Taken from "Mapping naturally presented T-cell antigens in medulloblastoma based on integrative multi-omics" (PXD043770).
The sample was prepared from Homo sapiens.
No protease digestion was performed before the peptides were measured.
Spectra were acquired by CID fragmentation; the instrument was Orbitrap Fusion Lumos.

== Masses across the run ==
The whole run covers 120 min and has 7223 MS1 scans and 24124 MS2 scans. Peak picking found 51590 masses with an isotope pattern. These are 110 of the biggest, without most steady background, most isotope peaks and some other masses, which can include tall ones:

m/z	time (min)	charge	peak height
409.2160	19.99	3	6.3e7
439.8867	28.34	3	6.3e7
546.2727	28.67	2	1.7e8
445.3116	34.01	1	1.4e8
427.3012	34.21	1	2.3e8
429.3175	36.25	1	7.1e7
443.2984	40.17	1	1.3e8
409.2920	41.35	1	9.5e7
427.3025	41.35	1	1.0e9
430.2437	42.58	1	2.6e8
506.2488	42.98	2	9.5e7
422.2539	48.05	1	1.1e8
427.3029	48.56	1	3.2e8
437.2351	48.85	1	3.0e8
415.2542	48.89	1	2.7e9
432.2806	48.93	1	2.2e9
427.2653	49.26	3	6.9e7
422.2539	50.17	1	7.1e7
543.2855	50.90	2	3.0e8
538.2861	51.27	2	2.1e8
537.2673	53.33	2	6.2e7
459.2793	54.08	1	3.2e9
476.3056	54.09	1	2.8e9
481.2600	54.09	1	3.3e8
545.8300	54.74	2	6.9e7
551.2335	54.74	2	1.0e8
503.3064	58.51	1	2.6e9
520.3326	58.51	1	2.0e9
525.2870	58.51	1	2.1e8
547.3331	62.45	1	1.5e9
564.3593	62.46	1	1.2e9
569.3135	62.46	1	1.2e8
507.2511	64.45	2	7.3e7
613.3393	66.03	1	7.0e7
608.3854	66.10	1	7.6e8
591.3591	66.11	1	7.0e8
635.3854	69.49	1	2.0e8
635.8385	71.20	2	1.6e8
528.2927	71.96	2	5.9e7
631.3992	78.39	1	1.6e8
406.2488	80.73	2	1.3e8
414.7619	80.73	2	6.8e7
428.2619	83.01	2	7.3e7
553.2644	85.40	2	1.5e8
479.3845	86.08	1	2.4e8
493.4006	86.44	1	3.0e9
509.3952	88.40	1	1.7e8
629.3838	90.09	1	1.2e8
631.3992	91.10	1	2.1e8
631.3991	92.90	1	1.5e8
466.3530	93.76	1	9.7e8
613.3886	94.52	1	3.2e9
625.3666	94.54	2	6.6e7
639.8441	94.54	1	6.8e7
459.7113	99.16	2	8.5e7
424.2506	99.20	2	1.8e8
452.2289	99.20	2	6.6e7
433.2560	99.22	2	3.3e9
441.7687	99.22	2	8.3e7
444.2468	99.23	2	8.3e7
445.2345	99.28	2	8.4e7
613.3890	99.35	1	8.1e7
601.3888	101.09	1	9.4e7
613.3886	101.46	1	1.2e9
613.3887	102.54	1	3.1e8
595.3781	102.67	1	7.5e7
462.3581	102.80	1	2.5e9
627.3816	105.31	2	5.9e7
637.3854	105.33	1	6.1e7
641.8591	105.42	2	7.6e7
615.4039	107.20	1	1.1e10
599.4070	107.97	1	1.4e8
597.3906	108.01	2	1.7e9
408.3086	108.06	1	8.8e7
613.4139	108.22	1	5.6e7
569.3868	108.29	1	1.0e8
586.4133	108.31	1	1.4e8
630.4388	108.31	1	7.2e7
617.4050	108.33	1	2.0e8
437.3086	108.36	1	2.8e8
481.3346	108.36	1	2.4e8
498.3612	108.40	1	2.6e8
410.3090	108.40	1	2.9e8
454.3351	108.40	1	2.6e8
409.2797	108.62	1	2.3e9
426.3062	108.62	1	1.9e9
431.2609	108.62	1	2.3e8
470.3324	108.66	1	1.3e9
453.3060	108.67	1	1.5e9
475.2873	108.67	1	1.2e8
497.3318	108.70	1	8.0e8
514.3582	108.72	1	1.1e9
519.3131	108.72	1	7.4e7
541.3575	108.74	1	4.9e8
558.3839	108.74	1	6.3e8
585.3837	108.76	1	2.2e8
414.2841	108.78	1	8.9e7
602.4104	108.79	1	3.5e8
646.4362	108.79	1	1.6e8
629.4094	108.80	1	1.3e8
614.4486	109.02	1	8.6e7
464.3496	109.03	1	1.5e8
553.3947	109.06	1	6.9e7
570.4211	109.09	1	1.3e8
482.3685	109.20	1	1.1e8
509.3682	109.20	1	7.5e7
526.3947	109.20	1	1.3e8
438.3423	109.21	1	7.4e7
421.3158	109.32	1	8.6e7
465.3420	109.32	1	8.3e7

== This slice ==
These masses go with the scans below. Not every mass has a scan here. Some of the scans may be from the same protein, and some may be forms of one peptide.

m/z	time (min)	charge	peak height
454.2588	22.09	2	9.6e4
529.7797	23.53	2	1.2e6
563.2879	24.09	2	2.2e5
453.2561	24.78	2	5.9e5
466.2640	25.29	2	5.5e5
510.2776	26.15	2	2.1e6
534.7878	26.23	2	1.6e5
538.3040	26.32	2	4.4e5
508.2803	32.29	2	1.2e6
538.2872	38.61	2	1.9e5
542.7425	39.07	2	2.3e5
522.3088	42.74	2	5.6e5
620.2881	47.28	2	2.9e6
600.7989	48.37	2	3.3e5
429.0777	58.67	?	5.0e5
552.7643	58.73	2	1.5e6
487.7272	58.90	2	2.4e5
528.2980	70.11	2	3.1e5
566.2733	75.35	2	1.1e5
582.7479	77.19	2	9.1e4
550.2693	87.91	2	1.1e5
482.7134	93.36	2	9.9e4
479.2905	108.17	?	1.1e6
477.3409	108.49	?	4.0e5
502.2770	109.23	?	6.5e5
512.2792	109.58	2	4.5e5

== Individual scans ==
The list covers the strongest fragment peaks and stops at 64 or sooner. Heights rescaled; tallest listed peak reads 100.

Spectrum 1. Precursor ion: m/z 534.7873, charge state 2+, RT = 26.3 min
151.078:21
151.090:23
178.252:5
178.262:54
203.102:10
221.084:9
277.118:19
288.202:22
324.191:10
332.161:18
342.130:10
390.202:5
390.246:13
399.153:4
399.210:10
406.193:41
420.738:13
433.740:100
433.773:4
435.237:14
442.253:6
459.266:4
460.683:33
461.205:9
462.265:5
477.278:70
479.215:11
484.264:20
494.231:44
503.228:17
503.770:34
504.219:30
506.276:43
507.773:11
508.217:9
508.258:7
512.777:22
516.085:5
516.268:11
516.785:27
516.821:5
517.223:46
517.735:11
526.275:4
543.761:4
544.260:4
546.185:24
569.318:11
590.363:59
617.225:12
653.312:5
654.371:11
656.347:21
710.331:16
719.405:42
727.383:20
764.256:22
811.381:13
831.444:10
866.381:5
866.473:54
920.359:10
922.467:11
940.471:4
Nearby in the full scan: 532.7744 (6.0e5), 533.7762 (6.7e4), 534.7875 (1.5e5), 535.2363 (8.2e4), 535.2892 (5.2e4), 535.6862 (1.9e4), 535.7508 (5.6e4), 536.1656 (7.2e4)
Assigned peaks:
* 203.102 = b2
* 332.161 = b3-18
* 390.202 = internal-FEL
* 390.246 = y3
* 433.740 = y7^2
* 459.266 = y4-18
* 461.205 = b4-18
* 477.278 = y4
* 479.215 = b4
* 484.264 = y8^2
* 526.275 = precursor-17^2
* 590.363 = y5
* 719.405 = y6
* 866.473 = y7
* 922.467 = b8
Top candidate: TTFELSSRK
Match confidence: firm
From: Protein furry homolog-like (FRYL, O94915)

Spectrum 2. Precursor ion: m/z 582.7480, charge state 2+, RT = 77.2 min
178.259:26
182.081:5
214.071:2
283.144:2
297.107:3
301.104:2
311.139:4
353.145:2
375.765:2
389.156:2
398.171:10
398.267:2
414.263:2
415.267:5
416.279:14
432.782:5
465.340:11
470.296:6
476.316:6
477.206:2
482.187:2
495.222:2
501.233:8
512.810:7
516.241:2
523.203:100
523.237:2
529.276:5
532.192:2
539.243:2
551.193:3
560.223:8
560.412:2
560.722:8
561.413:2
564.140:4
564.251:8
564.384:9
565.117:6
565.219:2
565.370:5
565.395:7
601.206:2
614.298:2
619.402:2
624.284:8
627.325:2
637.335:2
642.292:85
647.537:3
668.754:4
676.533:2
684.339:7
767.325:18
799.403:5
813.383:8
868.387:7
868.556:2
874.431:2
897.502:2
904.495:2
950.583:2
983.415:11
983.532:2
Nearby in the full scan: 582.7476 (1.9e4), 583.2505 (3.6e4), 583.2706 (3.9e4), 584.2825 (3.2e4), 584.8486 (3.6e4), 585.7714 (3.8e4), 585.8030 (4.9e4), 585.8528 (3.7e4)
Assigned peaks:
* 182.081 = y1
* 283.144 = a2
* 297.107 = y2
* 311.139 = b2
* 398.171 = b3
* 495.222 = b4
* 523.203 = y4
* 614.298 = a5
* 624.284 = b5-18
* 642.292 = b5
* 767.325 = y6
* 868.387 = b7
* 983.415 = b8
Top candidate: YFSPFPEDY
Match confidence: firm
From: Histone acetyltransferase KAT8 (KAT8, Q9H7Z6)

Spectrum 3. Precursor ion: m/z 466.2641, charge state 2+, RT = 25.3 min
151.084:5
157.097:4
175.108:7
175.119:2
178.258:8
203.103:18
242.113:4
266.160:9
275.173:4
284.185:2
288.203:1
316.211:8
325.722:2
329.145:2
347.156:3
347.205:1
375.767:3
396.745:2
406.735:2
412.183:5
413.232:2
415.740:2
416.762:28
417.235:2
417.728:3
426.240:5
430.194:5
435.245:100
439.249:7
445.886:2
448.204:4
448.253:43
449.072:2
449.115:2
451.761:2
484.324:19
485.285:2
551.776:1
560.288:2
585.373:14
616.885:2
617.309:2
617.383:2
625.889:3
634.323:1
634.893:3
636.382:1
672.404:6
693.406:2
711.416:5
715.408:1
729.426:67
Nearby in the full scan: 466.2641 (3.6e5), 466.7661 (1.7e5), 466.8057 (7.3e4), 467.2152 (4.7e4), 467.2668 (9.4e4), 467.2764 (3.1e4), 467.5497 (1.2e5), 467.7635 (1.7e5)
Assigned peaks:
* 175.108 = a2
* 175.119 = y1
* 203.103 = b2
* 242.113 = b3-18
* 284.185 = y5-18^2
* 288.203 = y2
* 329.145 = b4-18
* 347.156 = b4
* 406.735 = y8-18^2
* 415.740 = y8^2
* 430.194 = b5-18
* 448.204 = b5
* 484.324 = y4
* 585.373 = y5
* 672.404 = y6
* 711.416 = y7-18
* 729.426 = y7
Top candidate: TTGSTPVLR
Match confidence: firm
From: F-box only protein 11 (FBXO11, Q86XK2)

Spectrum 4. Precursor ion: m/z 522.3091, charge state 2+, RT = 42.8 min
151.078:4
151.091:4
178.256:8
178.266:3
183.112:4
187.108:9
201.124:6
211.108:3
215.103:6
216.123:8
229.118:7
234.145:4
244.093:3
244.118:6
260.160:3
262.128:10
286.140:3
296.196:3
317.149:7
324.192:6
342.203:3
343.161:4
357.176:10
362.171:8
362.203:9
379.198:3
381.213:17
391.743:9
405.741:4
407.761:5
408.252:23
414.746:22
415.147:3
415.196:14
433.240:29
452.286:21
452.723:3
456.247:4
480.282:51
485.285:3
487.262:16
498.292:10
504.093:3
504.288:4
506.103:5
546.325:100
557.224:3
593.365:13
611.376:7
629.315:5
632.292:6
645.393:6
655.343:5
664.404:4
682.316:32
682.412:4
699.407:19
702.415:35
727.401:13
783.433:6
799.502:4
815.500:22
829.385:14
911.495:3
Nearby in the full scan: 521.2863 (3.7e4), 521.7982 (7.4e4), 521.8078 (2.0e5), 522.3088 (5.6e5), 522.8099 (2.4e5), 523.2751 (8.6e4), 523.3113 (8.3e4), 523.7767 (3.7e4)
Assigned peaks:
* 201.124 = a2
* 211.108 = b2-18
* 229.118 = b2
* 234.145 = y2
* 324.192 = b3-18
* 342.203 = b3
* 362.203 = y3
* 381.213 = b4-18
* 408.252 = y8^2
* 433.240 = y4
* 480.282 = b5-18
* 498.292 = b5
* 546.325 = y5
* 593.365 = b6-18
* 611.376 = b6
* 645.393 = y6
* 664.404 = b7-18
* 682.412 = b7
* 702.415 = y7
* 815.500 = y8
Top candidate: EVIGVLAQSK
Match confidence: firm
From: Protein furry homolog-like (FRYL, O94915)

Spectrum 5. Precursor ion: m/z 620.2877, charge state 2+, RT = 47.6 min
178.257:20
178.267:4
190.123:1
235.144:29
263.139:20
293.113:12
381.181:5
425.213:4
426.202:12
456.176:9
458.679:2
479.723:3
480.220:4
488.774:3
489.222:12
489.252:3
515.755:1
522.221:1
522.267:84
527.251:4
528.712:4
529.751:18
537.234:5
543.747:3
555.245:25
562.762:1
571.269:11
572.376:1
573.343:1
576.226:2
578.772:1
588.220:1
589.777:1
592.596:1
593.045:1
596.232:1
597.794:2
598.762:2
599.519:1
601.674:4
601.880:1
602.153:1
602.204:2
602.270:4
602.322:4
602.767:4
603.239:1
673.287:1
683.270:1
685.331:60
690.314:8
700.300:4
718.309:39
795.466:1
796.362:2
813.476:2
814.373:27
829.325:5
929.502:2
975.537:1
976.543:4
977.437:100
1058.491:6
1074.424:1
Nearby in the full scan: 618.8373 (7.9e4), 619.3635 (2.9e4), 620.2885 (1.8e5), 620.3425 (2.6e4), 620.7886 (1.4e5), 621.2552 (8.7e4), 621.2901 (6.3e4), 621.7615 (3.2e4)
Assigned peaks:
* 235.144 = a2
* 263.139 = b2
* 293.113 = internal-YE
* 425.213 = y3
* 426.202 = b3
* 456.176 = internal-YEY
* 480.220 = y7-18^2
* 489.222 = y7^2
* 522.267 = y4
* 527.251 = a4
* 529.751 = b8^2
* 537.234 = b4-18
* 555.245 = b4
* 685.331 = y5
* 690.314 = a5
* 700.300 = b5-18
* 718.309 = b5
* 796.362 = y6-18
* 814.373 = y6
* 977.437 = y7
* 1058.491 = b8
Top candidate: YVYEYPSRY
Match confidence: firm
From: Enhancer of filamentation 1 (NEDD9, Q14511)

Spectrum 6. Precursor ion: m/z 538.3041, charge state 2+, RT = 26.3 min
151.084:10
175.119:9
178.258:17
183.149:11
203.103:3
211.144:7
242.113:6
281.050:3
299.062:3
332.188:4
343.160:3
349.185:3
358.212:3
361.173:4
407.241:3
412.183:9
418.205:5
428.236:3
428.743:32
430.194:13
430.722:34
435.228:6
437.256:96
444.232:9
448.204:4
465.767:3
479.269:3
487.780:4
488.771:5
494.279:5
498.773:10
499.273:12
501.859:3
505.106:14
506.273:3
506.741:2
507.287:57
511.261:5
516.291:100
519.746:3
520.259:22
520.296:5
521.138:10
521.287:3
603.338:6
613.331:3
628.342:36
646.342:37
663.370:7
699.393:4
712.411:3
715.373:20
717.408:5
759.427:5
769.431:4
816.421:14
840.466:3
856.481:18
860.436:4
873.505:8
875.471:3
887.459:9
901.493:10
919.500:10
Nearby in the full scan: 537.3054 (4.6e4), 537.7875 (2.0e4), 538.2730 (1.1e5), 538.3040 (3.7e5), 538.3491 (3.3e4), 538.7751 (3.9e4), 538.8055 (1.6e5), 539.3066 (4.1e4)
Assigned peaks:
* 175.119 = y1
* 183.149 = internal-PI-28
* 203.103 = b2
* 211.144 = internal-PI
* 332.188 = y5^2
* 358.212 = internal-PIF
* 428.236 = y3-17
* 428.743 = y7-17^2
* 437.256 = y7^2
* 479.269 = y8-17^2
* 487.780 = y8^2
* 499.273 = y4-17
* 613.331 = b6-18
* 646.342 = y5-17
* 663.370 = y5
* 699.393 = internal-PIFANR
* 759.427 = y6-17
* 856.481 = y7-17
* 873.505 = y7
* 901.493 = b8
Top candidate: TTPIFANRR
Match confidence: firm
From: A-kinase anchor protein 13 (AKAP13, Q12802)

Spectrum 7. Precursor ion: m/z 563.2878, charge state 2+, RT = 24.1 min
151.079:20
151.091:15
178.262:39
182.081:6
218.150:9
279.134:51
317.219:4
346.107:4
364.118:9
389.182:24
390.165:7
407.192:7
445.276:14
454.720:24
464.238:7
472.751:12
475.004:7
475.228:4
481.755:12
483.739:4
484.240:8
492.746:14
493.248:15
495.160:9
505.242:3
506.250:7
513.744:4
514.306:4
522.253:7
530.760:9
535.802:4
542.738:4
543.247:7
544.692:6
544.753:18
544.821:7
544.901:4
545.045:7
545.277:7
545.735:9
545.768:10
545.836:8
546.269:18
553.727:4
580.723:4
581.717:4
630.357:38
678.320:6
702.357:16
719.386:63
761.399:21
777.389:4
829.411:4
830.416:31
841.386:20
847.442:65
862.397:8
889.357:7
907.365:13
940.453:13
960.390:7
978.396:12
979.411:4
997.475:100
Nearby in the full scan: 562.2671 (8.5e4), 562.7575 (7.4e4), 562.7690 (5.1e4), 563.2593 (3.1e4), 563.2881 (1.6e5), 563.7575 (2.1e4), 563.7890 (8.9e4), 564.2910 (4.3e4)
Assigned peaks:
* 182.081 = y1
* 279.134 = y2
* 389.182 = y3-18
* 390.165 = y3-17
* 407.192 = y3
* 464.238 = b8-17^2
* 472.751 = b8^2
* 678.320 = y5
* 702.357 = b6-17
* 719.386 = b6
* 830.416 = b7-17
* 841.386 = y6
* 847.442 = b7
* 940.453 = y7
* 997.475 = y8
Top candidate: KGVYRDQPY
Match confidence: firm
From: KH domain-containing, RNA-binding, signal transduction-associated protein 3 (KHDRBS3, O75525)
Probable co-eluting peptide: DTMM(+15.99)GQQVAK, charge 2, m/z 562.76; its peaks: y2 218.150, y3 317.219, y4 445.276, b4 495.160, y6 630.357, y7 777.389, b8 907.365, b9 978.396

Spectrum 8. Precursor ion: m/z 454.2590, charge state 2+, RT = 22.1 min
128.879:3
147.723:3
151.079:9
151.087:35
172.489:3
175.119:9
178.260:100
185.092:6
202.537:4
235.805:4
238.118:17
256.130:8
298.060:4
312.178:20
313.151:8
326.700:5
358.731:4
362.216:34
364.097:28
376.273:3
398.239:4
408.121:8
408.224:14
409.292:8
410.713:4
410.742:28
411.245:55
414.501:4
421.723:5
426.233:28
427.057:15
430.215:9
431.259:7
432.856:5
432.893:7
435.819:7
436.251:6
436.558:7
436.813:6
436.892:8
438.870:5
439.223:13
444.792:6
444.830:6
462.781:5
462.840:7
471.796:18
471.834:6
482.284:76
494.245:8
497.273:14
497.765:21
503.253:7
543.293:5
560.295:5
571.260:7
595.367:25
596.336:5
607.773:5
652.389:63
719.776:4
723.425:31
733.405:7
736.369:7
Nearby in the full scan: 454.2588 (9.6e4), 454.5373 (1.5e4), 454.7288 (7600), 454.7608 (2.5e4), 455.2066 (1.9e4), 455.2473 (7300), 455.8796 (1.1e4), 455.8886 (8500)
Assigned peaks:
* 175.119 = y1
* 185.092 = b2
* 238.118 = b3-18
* 256.130 = b3
* 312.178 = y2
* 313.151 = b4
* 326.700 = y6^2
* 362.216 = y7^2
* 398.239 = a5
* 408.224 = b5-18
* 410.742 = y8^2
* 411.245 = y3
* 426.233 = b5
* 482.284 = y4
* 497.273 = b6
* 595.367 = y5
* 596.336 = b7
* 652.389 = y6
* 723.425 = y7
* 733.405 = b8
Top candidate: SPAGLAVHR
Match confidence: firm
From: Headcase protein homolog (HECA, Q9UBI9)

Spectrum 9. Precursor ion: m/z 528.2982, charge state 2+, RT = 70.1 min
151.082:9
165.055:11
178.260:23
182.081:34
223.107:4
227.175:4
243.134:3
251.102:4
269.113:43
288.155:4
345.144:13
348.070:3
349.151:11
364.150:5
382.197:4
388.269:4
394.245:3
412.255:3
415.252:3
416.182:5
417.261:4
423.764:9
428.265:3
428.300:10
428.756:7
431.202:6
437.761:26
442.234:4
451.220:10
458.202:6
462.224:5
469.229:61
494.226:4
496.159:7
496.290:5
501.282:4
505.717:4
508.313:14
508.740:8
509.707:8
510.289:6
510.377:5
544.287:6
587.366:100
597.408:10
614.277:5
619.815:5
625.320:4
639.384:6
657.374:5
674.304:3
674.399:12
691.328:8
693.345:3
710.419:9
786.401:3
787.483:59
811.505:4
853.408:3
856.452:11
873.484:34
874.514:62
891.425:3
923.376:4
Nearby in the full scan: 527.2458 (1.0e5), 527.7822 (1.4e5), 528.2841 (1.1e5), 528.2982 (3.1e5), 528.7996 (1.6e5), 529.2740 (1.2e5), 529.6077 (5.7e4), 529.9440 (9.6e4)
Assigned peaks:
* 182.081 = y1
* 251.102 = y2-18
* 269.113 = y2
* 288.155 = internal-SLS
* 382.197 = y3
* 394.245 = b7^2
* 417.261 = b3
* 428.756 = b8-18^2
* 437.761 = b8^2
* 451.220 = y4-18
* 469.229 = y4
* 587.366 = b5
* 657.374 = b6-17
* 674.399 = b6
* 786.401 = y7
* 787.483 = b7
* 874.514 = b8
Top candidate: RLFGISLSY
Match confidence: firm
From: H(+)/Cl(-) exchange transporter 7 (CLCN7, P51798)
Probable co-eluting peptide: LLANINAYY, charge 2, m/z 527.78; its peaks: b2 227.175, y2 345.144, b4 412.255, y3 416.182, b6 639.384, b7 710.419, b8 873.484

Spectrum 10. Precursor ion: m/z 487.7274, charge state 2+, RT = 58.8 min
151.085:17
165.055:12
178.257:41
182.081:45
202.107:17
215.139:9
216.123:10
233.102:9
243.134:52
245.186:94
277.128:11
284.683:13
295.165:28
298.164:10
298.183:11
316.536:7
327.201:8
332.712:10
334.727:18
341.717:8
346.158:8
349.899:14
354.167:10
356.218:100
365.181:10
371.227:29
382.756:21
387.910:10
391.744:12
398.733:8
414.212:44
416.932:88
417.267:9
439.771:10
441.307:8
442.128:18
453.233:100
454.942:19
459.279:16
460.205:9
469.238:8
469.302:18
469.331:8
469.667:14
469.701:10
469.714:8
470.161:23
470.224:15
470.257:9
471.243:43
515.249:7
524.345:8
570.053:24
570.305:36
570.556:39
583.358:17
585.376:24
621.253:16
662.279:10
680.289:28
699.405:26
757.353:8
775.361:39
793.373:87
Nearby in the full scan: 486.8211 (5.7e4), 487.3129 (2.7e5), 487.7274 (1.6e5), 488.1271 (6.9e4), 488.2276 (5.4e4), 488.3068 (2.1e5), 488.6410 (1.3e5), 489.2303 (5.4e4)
Assigned peaks:
* 182.081 = y1
* 295.165 = y2
* 460.205 = b5
* 515.249 = y4
* 662.279 = b7-18
* 680.289 = b7
* 775.361 = b8-18
* 793.373 = b8
Top candidate: GLSSDGYLY
Match confidence: tentative
Runners-up: KDSEGYIY, speculative
Another sequence also explains some of the peaks.
From: Protein furry homolog-like (FRYL, O94915), if the peptide is right

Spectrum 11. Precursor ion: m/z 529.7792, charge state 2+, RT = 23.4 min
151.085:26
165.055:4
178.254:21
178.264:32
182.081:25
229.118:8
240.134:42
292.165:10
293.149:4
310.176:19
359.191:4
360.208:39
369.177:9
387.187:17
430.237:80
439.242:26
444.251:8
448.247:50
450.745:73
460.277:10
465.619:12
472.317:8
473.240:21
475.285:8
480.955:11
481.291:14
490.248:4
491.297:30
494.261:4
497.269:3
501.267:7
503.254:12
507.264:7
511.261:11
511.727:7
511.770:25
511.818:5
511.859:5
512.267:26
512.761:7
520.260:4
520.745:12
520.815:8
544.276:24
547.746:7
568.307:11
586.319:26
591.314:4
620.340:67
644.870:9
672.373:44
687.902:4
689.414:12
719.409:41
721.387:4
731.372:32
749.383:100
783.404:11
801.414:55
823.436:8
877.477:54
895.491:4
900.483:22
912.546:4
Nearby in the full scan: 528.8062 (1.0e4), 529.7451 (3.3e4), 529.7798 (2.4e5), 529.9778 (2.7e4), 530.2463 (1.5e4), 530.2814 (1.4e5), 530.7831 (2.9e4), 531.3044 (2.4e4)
Assigned peaks:
* 182.081 = y1
* 229.118 = internal-VE
* 240.134 = b3-18
* 292.165 = y2-18
* 293.149 = y2-17
* 310.176 = y2
* 359.191 = a4
* 369.177 = b4-18
* 387.187 = b4
* 430.237 = b8-18^2
* 439.242 = b8^2
* 450.745 = y7^2
* 473.240 = y3
* 491.297 = internal-KAYK
* 497.269 = b5-18
* 501.267 = y8^2
* 544.276 = y4
* 568.307 = b6-18
* 586.319 = b6
* 672.373 = y5
* 721.387 = a7
* 731.372 = b7-18
* 749.383 = b7
* 783.404 = y6-18
* 801.414 = y6
* 877.477 = b8
* 900.483 = y7
Top candidate: GTVEKAYKY
Match confidence: firm
From: Zinc finger protein 606 (ZNF606, Q8WXB4)

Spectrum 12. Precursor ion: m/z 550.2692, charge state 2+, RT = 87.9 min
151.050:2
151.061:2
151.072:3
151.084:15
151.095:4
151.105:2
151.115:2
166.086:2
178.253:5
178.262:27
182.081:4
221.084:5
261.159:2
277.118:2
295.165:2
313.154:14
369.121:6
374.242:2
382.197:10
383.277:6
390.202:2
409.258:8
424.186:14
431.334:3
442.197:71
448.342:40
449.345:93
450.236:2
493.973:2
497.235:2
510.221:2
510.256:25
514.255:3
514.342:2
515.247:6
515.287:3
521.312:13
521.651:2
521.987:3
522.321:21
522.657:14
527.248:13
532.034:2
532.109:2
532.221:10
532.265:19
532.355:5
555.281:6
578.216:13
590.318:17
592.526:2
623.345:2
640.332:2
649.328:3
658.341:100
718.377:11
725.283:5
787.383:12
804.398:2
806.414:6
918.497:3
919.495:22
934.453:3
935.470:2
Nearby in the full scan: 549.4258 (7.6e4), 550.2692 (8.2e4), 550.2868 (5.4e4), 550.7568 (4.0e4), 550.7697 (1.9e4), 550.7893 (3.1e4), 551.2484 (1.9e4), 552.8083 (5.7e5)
Assigned peaks:
* 166.086 = y1
* 313.154 = y2
* 390.202 = internal-IEF
* 424.186 = y3-18
* 442.197 = y3
* 527.248 = b5-18
* 555.281 = y4
* 640.332 = b6-18
* 658.341 = b6
* 787.383 = b7
* 934.453 = b8
Top candidate: SEQSLIEFF
Match confidence: firm
From: Retinoblastoma-like protein 2 (RBL2, Q08999)
Probable co-eluting peptide: SFELLQLSY, charge 2, m/z 550.29; its peaks: y1 182.081, y3 382.197, y4 510.256, b5 590.318, b6 718.377, b8 918.497

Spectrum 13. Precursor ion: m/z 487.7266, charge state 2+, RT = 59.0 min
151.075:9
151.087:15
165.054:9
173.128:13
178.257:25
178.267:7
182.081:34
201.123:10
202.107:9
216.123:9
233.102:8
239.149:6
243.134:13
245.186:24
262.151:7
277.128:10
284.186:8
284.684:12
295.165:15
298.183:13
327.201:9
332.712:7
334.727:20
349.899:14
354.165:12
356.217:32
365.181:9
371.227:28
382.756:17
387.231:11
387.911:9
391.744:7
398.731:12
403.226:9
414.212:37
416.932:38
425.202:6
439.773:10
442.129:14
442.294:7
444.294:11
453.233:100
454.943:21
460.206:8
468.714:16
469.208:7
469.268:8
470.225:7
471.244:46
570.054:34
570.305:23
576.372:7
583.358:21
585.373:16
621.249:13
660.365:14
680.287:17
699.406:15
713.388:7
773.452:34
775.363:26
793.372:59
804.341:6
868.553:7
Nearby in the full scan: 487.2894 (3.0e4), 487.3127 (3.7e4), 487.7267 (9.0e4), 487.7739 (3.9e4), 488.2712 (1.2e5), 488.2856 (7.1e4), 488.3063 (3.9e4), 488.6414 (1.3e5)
Assigned peaks:
* 182.081 = y1
* 295.165 = y2
* 460.206 = b5
* 680.287 = b7
* 775.363 = b8-18
* 793.372 = b8
* 804.341 = y7
Top candidate: GLSSDGYLY
Match confidence: good
Runners-up: KDSEGYIY, speculative
Another sequence also explains some of the peaks.
From: Protein furry homolog-like (FRYL, O94915)

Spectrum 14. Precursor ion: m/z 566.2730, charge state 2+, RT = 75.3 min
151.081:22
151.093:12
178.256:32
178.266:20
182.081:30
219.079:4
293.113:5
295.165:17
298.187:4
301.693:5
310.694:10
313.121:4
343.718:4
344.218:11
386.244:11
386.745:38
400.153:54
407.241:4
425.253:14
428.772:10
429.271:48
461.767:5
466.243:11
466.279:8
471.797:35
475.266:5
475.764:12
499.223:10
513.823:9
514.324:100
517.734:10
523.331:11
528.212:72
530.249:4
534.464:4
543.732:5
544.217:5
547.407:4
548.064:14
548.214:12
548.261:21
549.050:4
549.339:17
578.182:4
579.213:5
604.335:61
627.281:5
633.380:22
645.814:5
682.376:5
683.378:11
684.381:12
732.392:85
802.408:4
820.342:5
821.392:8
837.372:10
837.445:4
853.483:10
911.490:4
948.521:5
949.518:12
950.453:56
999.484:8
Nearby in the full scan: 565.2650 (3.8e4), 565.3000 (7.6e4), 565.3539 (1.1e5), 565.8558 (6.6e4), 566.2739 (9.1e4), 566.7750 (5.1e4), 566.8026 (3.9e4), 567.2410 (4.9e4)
Assigned peaks:
* 182.081 = y1
* 313.121 = y2
* 400.153 = y3
* 528.212 = y4
* 604.335 = b5
* 627.281 = y5
* 732.392 = b6
* 837.372 = y7-18
Top candidate: IYIDVQSMY
Match confidence: firm
From: Leukemia inhibitory factor receptor (LIFR, P42702)

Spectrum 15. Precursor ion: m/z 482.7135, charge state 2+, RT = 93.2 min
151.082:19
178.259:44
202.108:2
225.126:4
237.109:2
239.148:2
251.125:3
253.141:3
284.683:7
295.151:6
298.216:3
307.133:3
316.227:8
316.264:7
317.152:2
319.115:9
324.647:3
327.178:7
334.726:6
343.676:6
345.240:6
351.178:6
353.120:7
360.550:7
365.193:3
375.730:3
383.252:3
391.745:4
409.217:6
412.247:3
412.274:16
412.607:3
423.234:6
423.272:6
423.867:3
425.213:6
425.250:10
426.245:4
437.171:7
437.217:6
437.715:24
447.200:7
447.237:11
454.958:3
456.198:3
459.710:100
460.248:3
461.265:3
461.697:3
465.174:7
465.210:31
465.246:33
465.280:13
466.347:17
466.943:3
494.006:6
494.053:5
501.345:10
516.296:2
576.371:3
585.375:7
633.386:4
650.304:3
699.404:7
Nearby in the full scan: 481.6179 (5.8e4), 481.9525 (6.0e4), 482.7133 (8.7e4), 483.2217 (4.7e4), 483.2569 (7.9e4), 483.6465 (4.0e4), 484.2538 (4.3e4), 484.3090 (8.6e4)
Assigned peaks: none made
Top candidate: unassigned

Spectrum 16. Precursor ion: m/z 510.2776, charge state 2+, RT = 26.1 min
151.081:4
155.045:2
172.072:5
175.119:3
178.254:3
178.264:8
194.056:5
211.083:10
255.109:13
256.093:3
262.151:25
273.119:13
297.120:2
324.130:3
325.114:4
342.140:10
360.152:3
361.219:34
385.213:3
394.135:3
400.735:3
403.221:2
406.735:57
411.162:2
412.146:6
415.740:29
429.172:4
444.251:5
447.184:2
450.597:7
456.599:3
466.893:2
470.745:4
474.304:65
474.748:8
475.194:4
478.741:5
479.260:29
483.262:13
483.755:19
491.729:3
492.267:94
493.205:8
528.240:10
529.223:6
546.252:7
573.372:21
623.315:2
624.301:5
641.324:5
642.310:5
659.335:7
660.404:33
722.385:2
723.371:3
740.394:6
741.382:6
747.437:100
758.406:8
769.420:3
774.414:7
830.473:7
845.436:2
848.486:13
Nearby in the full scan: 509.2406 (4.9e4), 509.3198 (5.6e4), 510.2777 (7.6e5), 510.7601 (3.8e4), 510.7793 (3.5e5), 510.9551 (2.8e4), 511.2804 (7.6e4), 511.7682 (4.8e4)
Assigned peaks:
* 155.045 = b2-17
* 172.072 = b2
* 175.119 = y1
* 255.109 = b3-18
* 256.093 = b3-17
* 262.151 = y2
* 273.119 = b3
* 342.140 = b4-18
* 360.152 = b4
* 361.219 = y3
* 415.740 = y8-18^2
* 429.172 = b5-18
* 444.251 = y9-18^2
* 447.184 = b5
* 474.304 = y4
* 528.240 = b6-18
* 529.223 = b6-17
* 546.252 = b6
* 573.372 = y5
* 641.324 = b7-18
* 642.310 = b7-17
* 659.335 = b7
* 660.404 = y6
* 740.394 = b8-18
* 741.382 = b8-17
* 747.437 = y7
* 758.406 = b8
* 830.473 = y8-18
* 845.436 = b9
* 848.486 = y8
Top candidate: NGTSSVIVSR
Match confidence: firm
From: F-box/WD repeat-containing protein 11 (FBXW11, Q9UKB1)

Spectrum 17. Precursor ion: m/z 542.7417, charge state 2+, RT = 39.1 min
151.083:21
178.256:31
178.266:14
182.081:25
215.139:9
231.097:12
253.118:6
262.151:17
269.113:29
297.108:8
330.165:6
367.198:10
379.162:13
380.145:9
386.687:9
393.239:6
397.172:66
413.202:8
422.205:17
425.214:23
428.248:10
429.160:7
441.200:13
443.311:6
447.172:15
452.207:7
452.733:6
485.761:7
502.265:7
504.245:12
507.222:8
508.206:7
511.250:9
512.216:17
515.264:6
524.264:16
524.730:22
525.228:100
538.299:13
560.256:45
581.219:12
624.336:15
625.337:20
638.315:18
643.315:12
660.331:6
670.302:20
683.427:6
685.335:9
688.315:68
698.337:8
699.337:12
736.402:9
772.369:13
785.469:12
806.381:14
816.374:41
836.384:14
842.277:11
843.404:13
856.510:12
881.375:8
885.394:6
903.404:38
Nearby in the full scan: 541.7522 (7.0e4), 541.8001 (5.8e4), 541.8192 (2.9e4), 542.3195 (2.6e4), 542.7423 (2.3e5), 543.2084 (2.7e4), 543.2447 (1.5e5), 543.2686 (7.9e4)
Assigned peaks:
* 182.081 = y1
* 231.097 = b2
* 269.113 = y2
* 330.165 = internal-SEL
* 379.162 = y3-18
* 380.145 = y3-17
* 397.172 = y3
* 429.160 = b4-18
* 447.172 = b4
* 507.222 = y4-18
* 508.206 = y4-17
* 525.228 = y4
* 560.256 = b5
* 638.315 = y5
* 670.302 = b6-18
* 688.315 = b6
* 816.374 = b7
* 836.384 = y7-18
* 885.394 = b8-18
* 903.404 = b8
Top candidate: TESELQQSY
Match confidence: firm
From: Zinc finger ZZ-type and EF-hand domain-containing protein 1 (ZZEF1, O43149)

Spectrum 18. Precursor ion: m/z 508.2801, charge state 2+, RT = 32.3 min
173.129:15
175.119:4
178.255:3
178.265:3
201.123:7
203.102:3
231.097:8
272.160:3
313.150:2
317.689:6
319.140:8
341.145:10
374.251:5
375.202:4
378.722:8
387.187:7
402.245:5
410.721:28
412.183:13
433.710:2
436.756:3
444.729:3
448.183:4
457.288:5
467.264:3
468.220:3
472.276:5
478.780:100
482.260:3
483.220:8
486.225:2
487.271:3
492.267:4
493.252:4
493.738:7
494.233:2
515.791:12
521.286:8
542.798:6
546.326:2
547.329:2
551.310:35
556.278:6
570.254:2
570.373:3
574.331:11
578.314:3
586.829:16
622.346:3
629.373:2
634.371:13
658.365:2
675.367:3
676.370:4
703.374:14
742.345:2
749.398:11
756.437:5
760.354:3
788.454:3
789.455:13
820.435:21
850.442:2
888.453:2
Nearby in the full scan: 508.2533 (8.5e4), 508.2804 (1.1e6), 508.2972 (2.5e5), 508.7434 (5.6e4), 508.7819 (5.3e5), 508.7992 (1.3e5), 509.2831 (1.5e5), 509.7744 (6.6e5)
Assigned peaks:
* 175.119 = y1
* 574.331 = y5
* 703.374 = y6
Top candidate: ALQEGTLQR
Match confidence: tentative
From: Perforin-1 (PRF1, P14222), if the peptide is right

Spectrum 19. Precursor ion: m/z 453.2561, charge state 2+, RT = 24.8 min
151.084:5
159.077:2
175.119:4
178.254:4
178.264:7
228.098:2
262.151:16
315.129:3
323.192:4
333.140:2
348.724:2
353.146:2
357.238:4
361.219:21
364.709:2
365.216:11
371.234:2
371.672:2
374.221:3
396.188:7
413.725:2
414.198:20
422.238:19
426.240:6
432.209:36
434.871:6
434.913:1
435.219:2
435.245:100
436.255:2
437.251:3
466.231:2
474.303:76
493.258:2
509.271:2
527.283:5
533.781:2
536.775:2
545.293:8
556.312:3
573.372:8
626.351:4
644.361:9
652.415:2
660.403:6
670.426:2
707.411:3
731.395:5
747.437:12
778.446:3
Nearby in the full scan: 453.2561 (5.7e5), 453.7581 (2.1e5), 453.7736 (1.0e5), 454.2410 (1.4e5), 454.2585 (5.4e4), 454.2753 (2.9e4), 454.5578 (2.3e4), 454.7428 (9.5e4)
Compared with scan 16, this peptide measures about 114.04 Da lighter. The peaks in common include that scan's y1, y2, y3, y4, y5, y6 and y7. Shifted by that mass: scan 16's b3 to 159.077 (b2 here), b5 to 333.140 (b4 here), b6 to 432.209 (b5 here), b7 to 545.293 (b6 here), b8 to 644.361 (b7 here).
Assigned peaks:
* 159.077 = b2
* 175.119 = y1
* 228.098 = b3-18
* 262.151 = y2
* 315.129 = b4-18
* 333.140 = b4
* 361.219 = y3
* 365.216 = y7-18^2
* 374.221 = y7^2
* 414.198 = b5-18
* 432.209 = b5
* 474.303 = y4
* 527.283 = b6-18
* 545.293 = b6
* 573.372 = y5
* 626.351 = b7-18
* 644.361 = b7
* 660.403 = y6
* 731.395 = b8
* 747.437 = y7
Top candidate: GTSSVIVSR
Match confidence: firm
From: F-box/WD repeat-containing protein 11 (FBXW11, Q9UKB1)

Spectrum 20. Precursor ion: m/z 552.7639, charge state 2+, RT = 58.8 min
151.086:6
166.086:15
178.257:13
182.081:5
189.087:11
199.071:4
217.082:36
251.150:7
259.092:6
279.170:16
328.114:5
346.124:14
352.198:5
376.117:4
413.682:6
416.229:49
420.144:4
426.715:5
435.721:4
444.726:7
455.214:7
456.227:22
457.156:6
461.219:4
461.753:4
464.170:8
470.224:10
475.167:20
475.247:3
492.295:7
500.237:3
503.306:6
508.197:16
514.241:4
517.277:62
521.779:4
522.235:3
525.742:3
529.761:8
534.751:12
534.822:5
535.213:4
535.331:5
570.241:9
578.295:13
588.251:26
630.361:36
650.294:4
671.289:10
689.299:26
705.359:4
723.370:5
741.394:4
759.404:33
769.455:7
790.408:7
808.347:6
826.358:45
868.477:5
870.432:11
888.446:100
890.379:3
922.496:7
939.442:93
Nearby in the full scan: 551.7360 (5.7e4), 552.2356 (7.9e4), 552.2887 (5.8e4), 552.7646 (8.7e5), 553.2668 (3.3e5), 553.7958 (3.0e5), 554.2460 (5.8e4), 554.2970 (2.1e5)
Assigned peaks:
* 166.086 = y1
* 189.087 = a2
* 199.071 = b2-18
* 217.082 = b2
* 251.150 = internal-HI
* 259.092 = internal-EE
* 279.170 = y2
* 328.114 = b3-18
* 346.124 = b3
* 352.198 = internal-LTH
* 413.682 = b7^2
* 416.229 = y3
* 435.721 = y7-18^2
* 444.726 = y7^2
* 457.156 = b4-18
* 461.219 = b8-18^2
* 470.224 = b8^2
* 475.167 = b4
* 517.277 = y4
* 570.241 = b5-18
* 588.251 = b5
* 630.361 = y5
* 671.289 = b6-18
* 689.299 = b6
* 741.394 = y6-18
* 759.404 = y6
* 808.347 = b7-18
* 826.358 = b7
* 870.432 = y7-18
* 888.446 = y7
* 939.442 = b8
Top candidate: SEEELTHIF
Match confidence: firm
From: Neuroepithelial cell-transforming gene 1 protein (NET1, Q7Z628)

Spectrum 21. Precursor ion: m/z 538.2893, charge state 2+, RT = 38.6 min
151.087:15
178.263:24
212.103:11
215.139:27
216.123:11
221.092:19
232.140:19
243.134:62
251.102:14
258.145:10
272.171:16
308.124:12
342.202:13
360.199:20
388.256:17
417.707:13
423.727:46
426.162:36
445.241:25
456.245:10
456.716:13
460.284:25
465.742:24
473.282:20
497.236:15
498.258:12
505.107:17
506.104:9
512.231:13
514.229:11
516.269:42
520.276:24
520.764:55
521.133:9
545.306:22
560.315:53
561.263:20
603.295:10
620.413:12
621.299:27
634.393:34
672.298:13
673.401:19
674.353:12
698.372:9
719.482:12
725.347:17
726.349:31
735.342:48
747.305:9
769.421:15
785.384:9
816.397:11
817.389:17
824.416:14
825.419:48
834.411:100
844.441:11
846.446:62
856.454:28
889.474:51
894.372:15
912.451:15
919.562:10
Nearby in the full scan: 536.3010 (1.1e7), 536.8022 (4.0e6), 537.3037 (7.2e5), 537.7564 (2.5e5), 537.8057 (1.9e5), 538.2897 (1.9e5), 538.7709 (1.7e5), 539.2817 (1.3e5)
Assigned peaks:
* 232.140 = y2
* 360.199 = y3
* 445.241 = y8^2
* 473.282 = y4
* 498.258 = b5-18
* 516.269 = b5
* 560.315 = y5
* 603.295 = b6
* 673.401 = y6
* 698.372 = b7-18
* 844.441 = b8
* 889.474 = y8
Top candidate: SVSELSLQGR
Match confidence: firm
From: Ras-interacting protein 1 (RASIP1, Q5U651)
Probable co-eluting peptide: GVAEVVFVKK, charge 2, m/z 538.33; its peaks: b5 456.245, y5 620.413, y6 719.482, y8 919.562

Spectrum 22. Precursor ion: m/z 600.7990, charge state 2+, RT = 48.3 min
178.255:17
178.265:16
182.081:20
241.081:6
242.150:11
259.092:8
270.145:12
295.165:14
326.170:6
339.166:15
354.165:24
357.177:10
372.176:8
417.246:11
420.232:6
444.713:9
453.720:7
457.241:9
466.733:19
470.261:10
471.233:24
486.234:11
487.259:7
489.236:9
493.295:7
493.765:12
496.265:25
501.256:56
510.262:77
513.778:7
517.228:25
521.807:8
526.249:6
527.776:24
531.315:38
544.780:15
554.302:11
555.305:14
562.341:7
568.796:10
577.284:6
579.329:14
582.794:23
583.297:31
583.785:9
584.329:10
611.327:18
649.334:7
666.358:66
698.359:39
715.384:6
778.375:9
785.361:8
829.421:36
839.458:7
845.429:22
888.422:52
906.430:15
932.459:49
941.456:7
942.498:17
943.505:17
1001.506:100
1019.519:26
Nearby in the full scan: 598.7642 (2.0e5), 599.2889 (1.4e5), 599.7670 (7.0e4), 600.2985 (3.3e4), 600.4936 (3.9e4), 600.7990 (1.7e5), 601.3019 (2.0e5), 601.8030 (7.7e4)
Assigned peaks:
* 182.081 = y1
* 241.081 = b2-18
* 242.150 = internal-QL
* 259.092 = b2
* 295.165 = y2
* 354.165 = b3-18
* 372.176 = b3
* 444.713 = b7-18^2
* 453.720 = b7^2
* 501.256 = b8-18^2
* 510.262 = b8^2
* 517.228 = b4-18
* 579.329 = y4
* 649.334 = y5-17
* 666.358 = y5
* 778.375 = b6
* 829.421 = y6
* 888.422 = b7-18
* 906.430 = b7
* 942.498 = y7
* 943.505 = y7 M+1
* 1001.506 = b8-18
* 1019.519 = b8
Top candidate: EELYSRQLY
Match confidence: firm
From: Ubiquitin-like modifier-activating enzyme 7 (UBA7, P41226)

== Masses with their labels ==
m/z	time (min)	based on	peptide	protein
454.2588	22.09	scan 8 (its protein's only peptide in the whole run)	SPAGLAVHR	HECA (rests on one peptide)
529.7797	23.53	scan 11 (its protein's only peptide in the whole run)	GTVEKAYKY	ZNF606 (rests on one peptide)
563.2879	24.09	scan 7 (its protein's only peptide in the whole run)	KGVYRDQPY	KHDRBS3 (rests on one peptide)
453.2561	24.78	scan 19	GTSSVIVSR	FBXW11
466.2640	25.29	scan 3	TTGSTPVLR	FBXO11
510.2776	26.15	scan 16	NGTSSVIVSR	FBXW11
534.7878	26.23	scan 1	TTFELSSRK	FRYL
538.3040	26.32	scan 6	TTPIFANRR	AKAP13
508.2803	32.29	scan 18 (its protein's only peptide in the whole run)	ALQEGTLQR (only a guess)	PRF1, if the peptide is right (rests on one peptide)
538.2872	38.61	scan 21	SVSELSLQGR	RASIP1
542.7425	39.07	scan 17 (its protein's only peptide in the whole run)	TESELQQSY	ZZEF1 (rests on one peptide)
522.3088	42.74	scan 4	EVIGVLAQSK	FRYL
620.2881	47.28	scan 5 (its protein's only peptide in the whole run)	YVYEYPSRY	NEDD9 (rests on one peptide)
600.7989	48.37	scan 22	EELYSRQLY	UBA7
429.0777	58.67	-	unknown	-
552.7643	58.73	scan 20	SEEELTHIF	NET1
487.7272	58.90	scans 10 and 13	GLSSDGYLY	FRYL
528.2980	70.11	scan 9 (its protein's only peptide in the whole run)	RLFGISLSY	CLCN7 (rests on one peptide)
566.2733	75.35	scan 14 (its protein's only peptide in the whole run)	IYIDVQSMY	LIFR (rests on one peptide)
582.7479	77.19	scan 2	YFSPFPEDY	KAT8
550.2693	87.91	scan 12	SEQSLIEFF	RBL2
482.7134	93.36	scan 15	unknown	-
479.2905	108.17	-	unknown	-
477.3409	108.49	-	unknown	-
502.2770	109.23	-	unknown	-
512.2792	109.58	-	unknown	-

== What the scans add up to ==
- Scans 1, 4 and 13: 3 peptides of Protein furry homolog-like (FRYL, O94915). These scans cover residues 182-191, 299-307 and 1126-1134 of its 3013 residues. Scan 10 may belong here too.
- Scans 16 and 19: 2 peptides of F-box/WD repeat-containing protein 11 (FBXW11, Q9UKB1). These scans cover residues 52-61 of its 542 residues.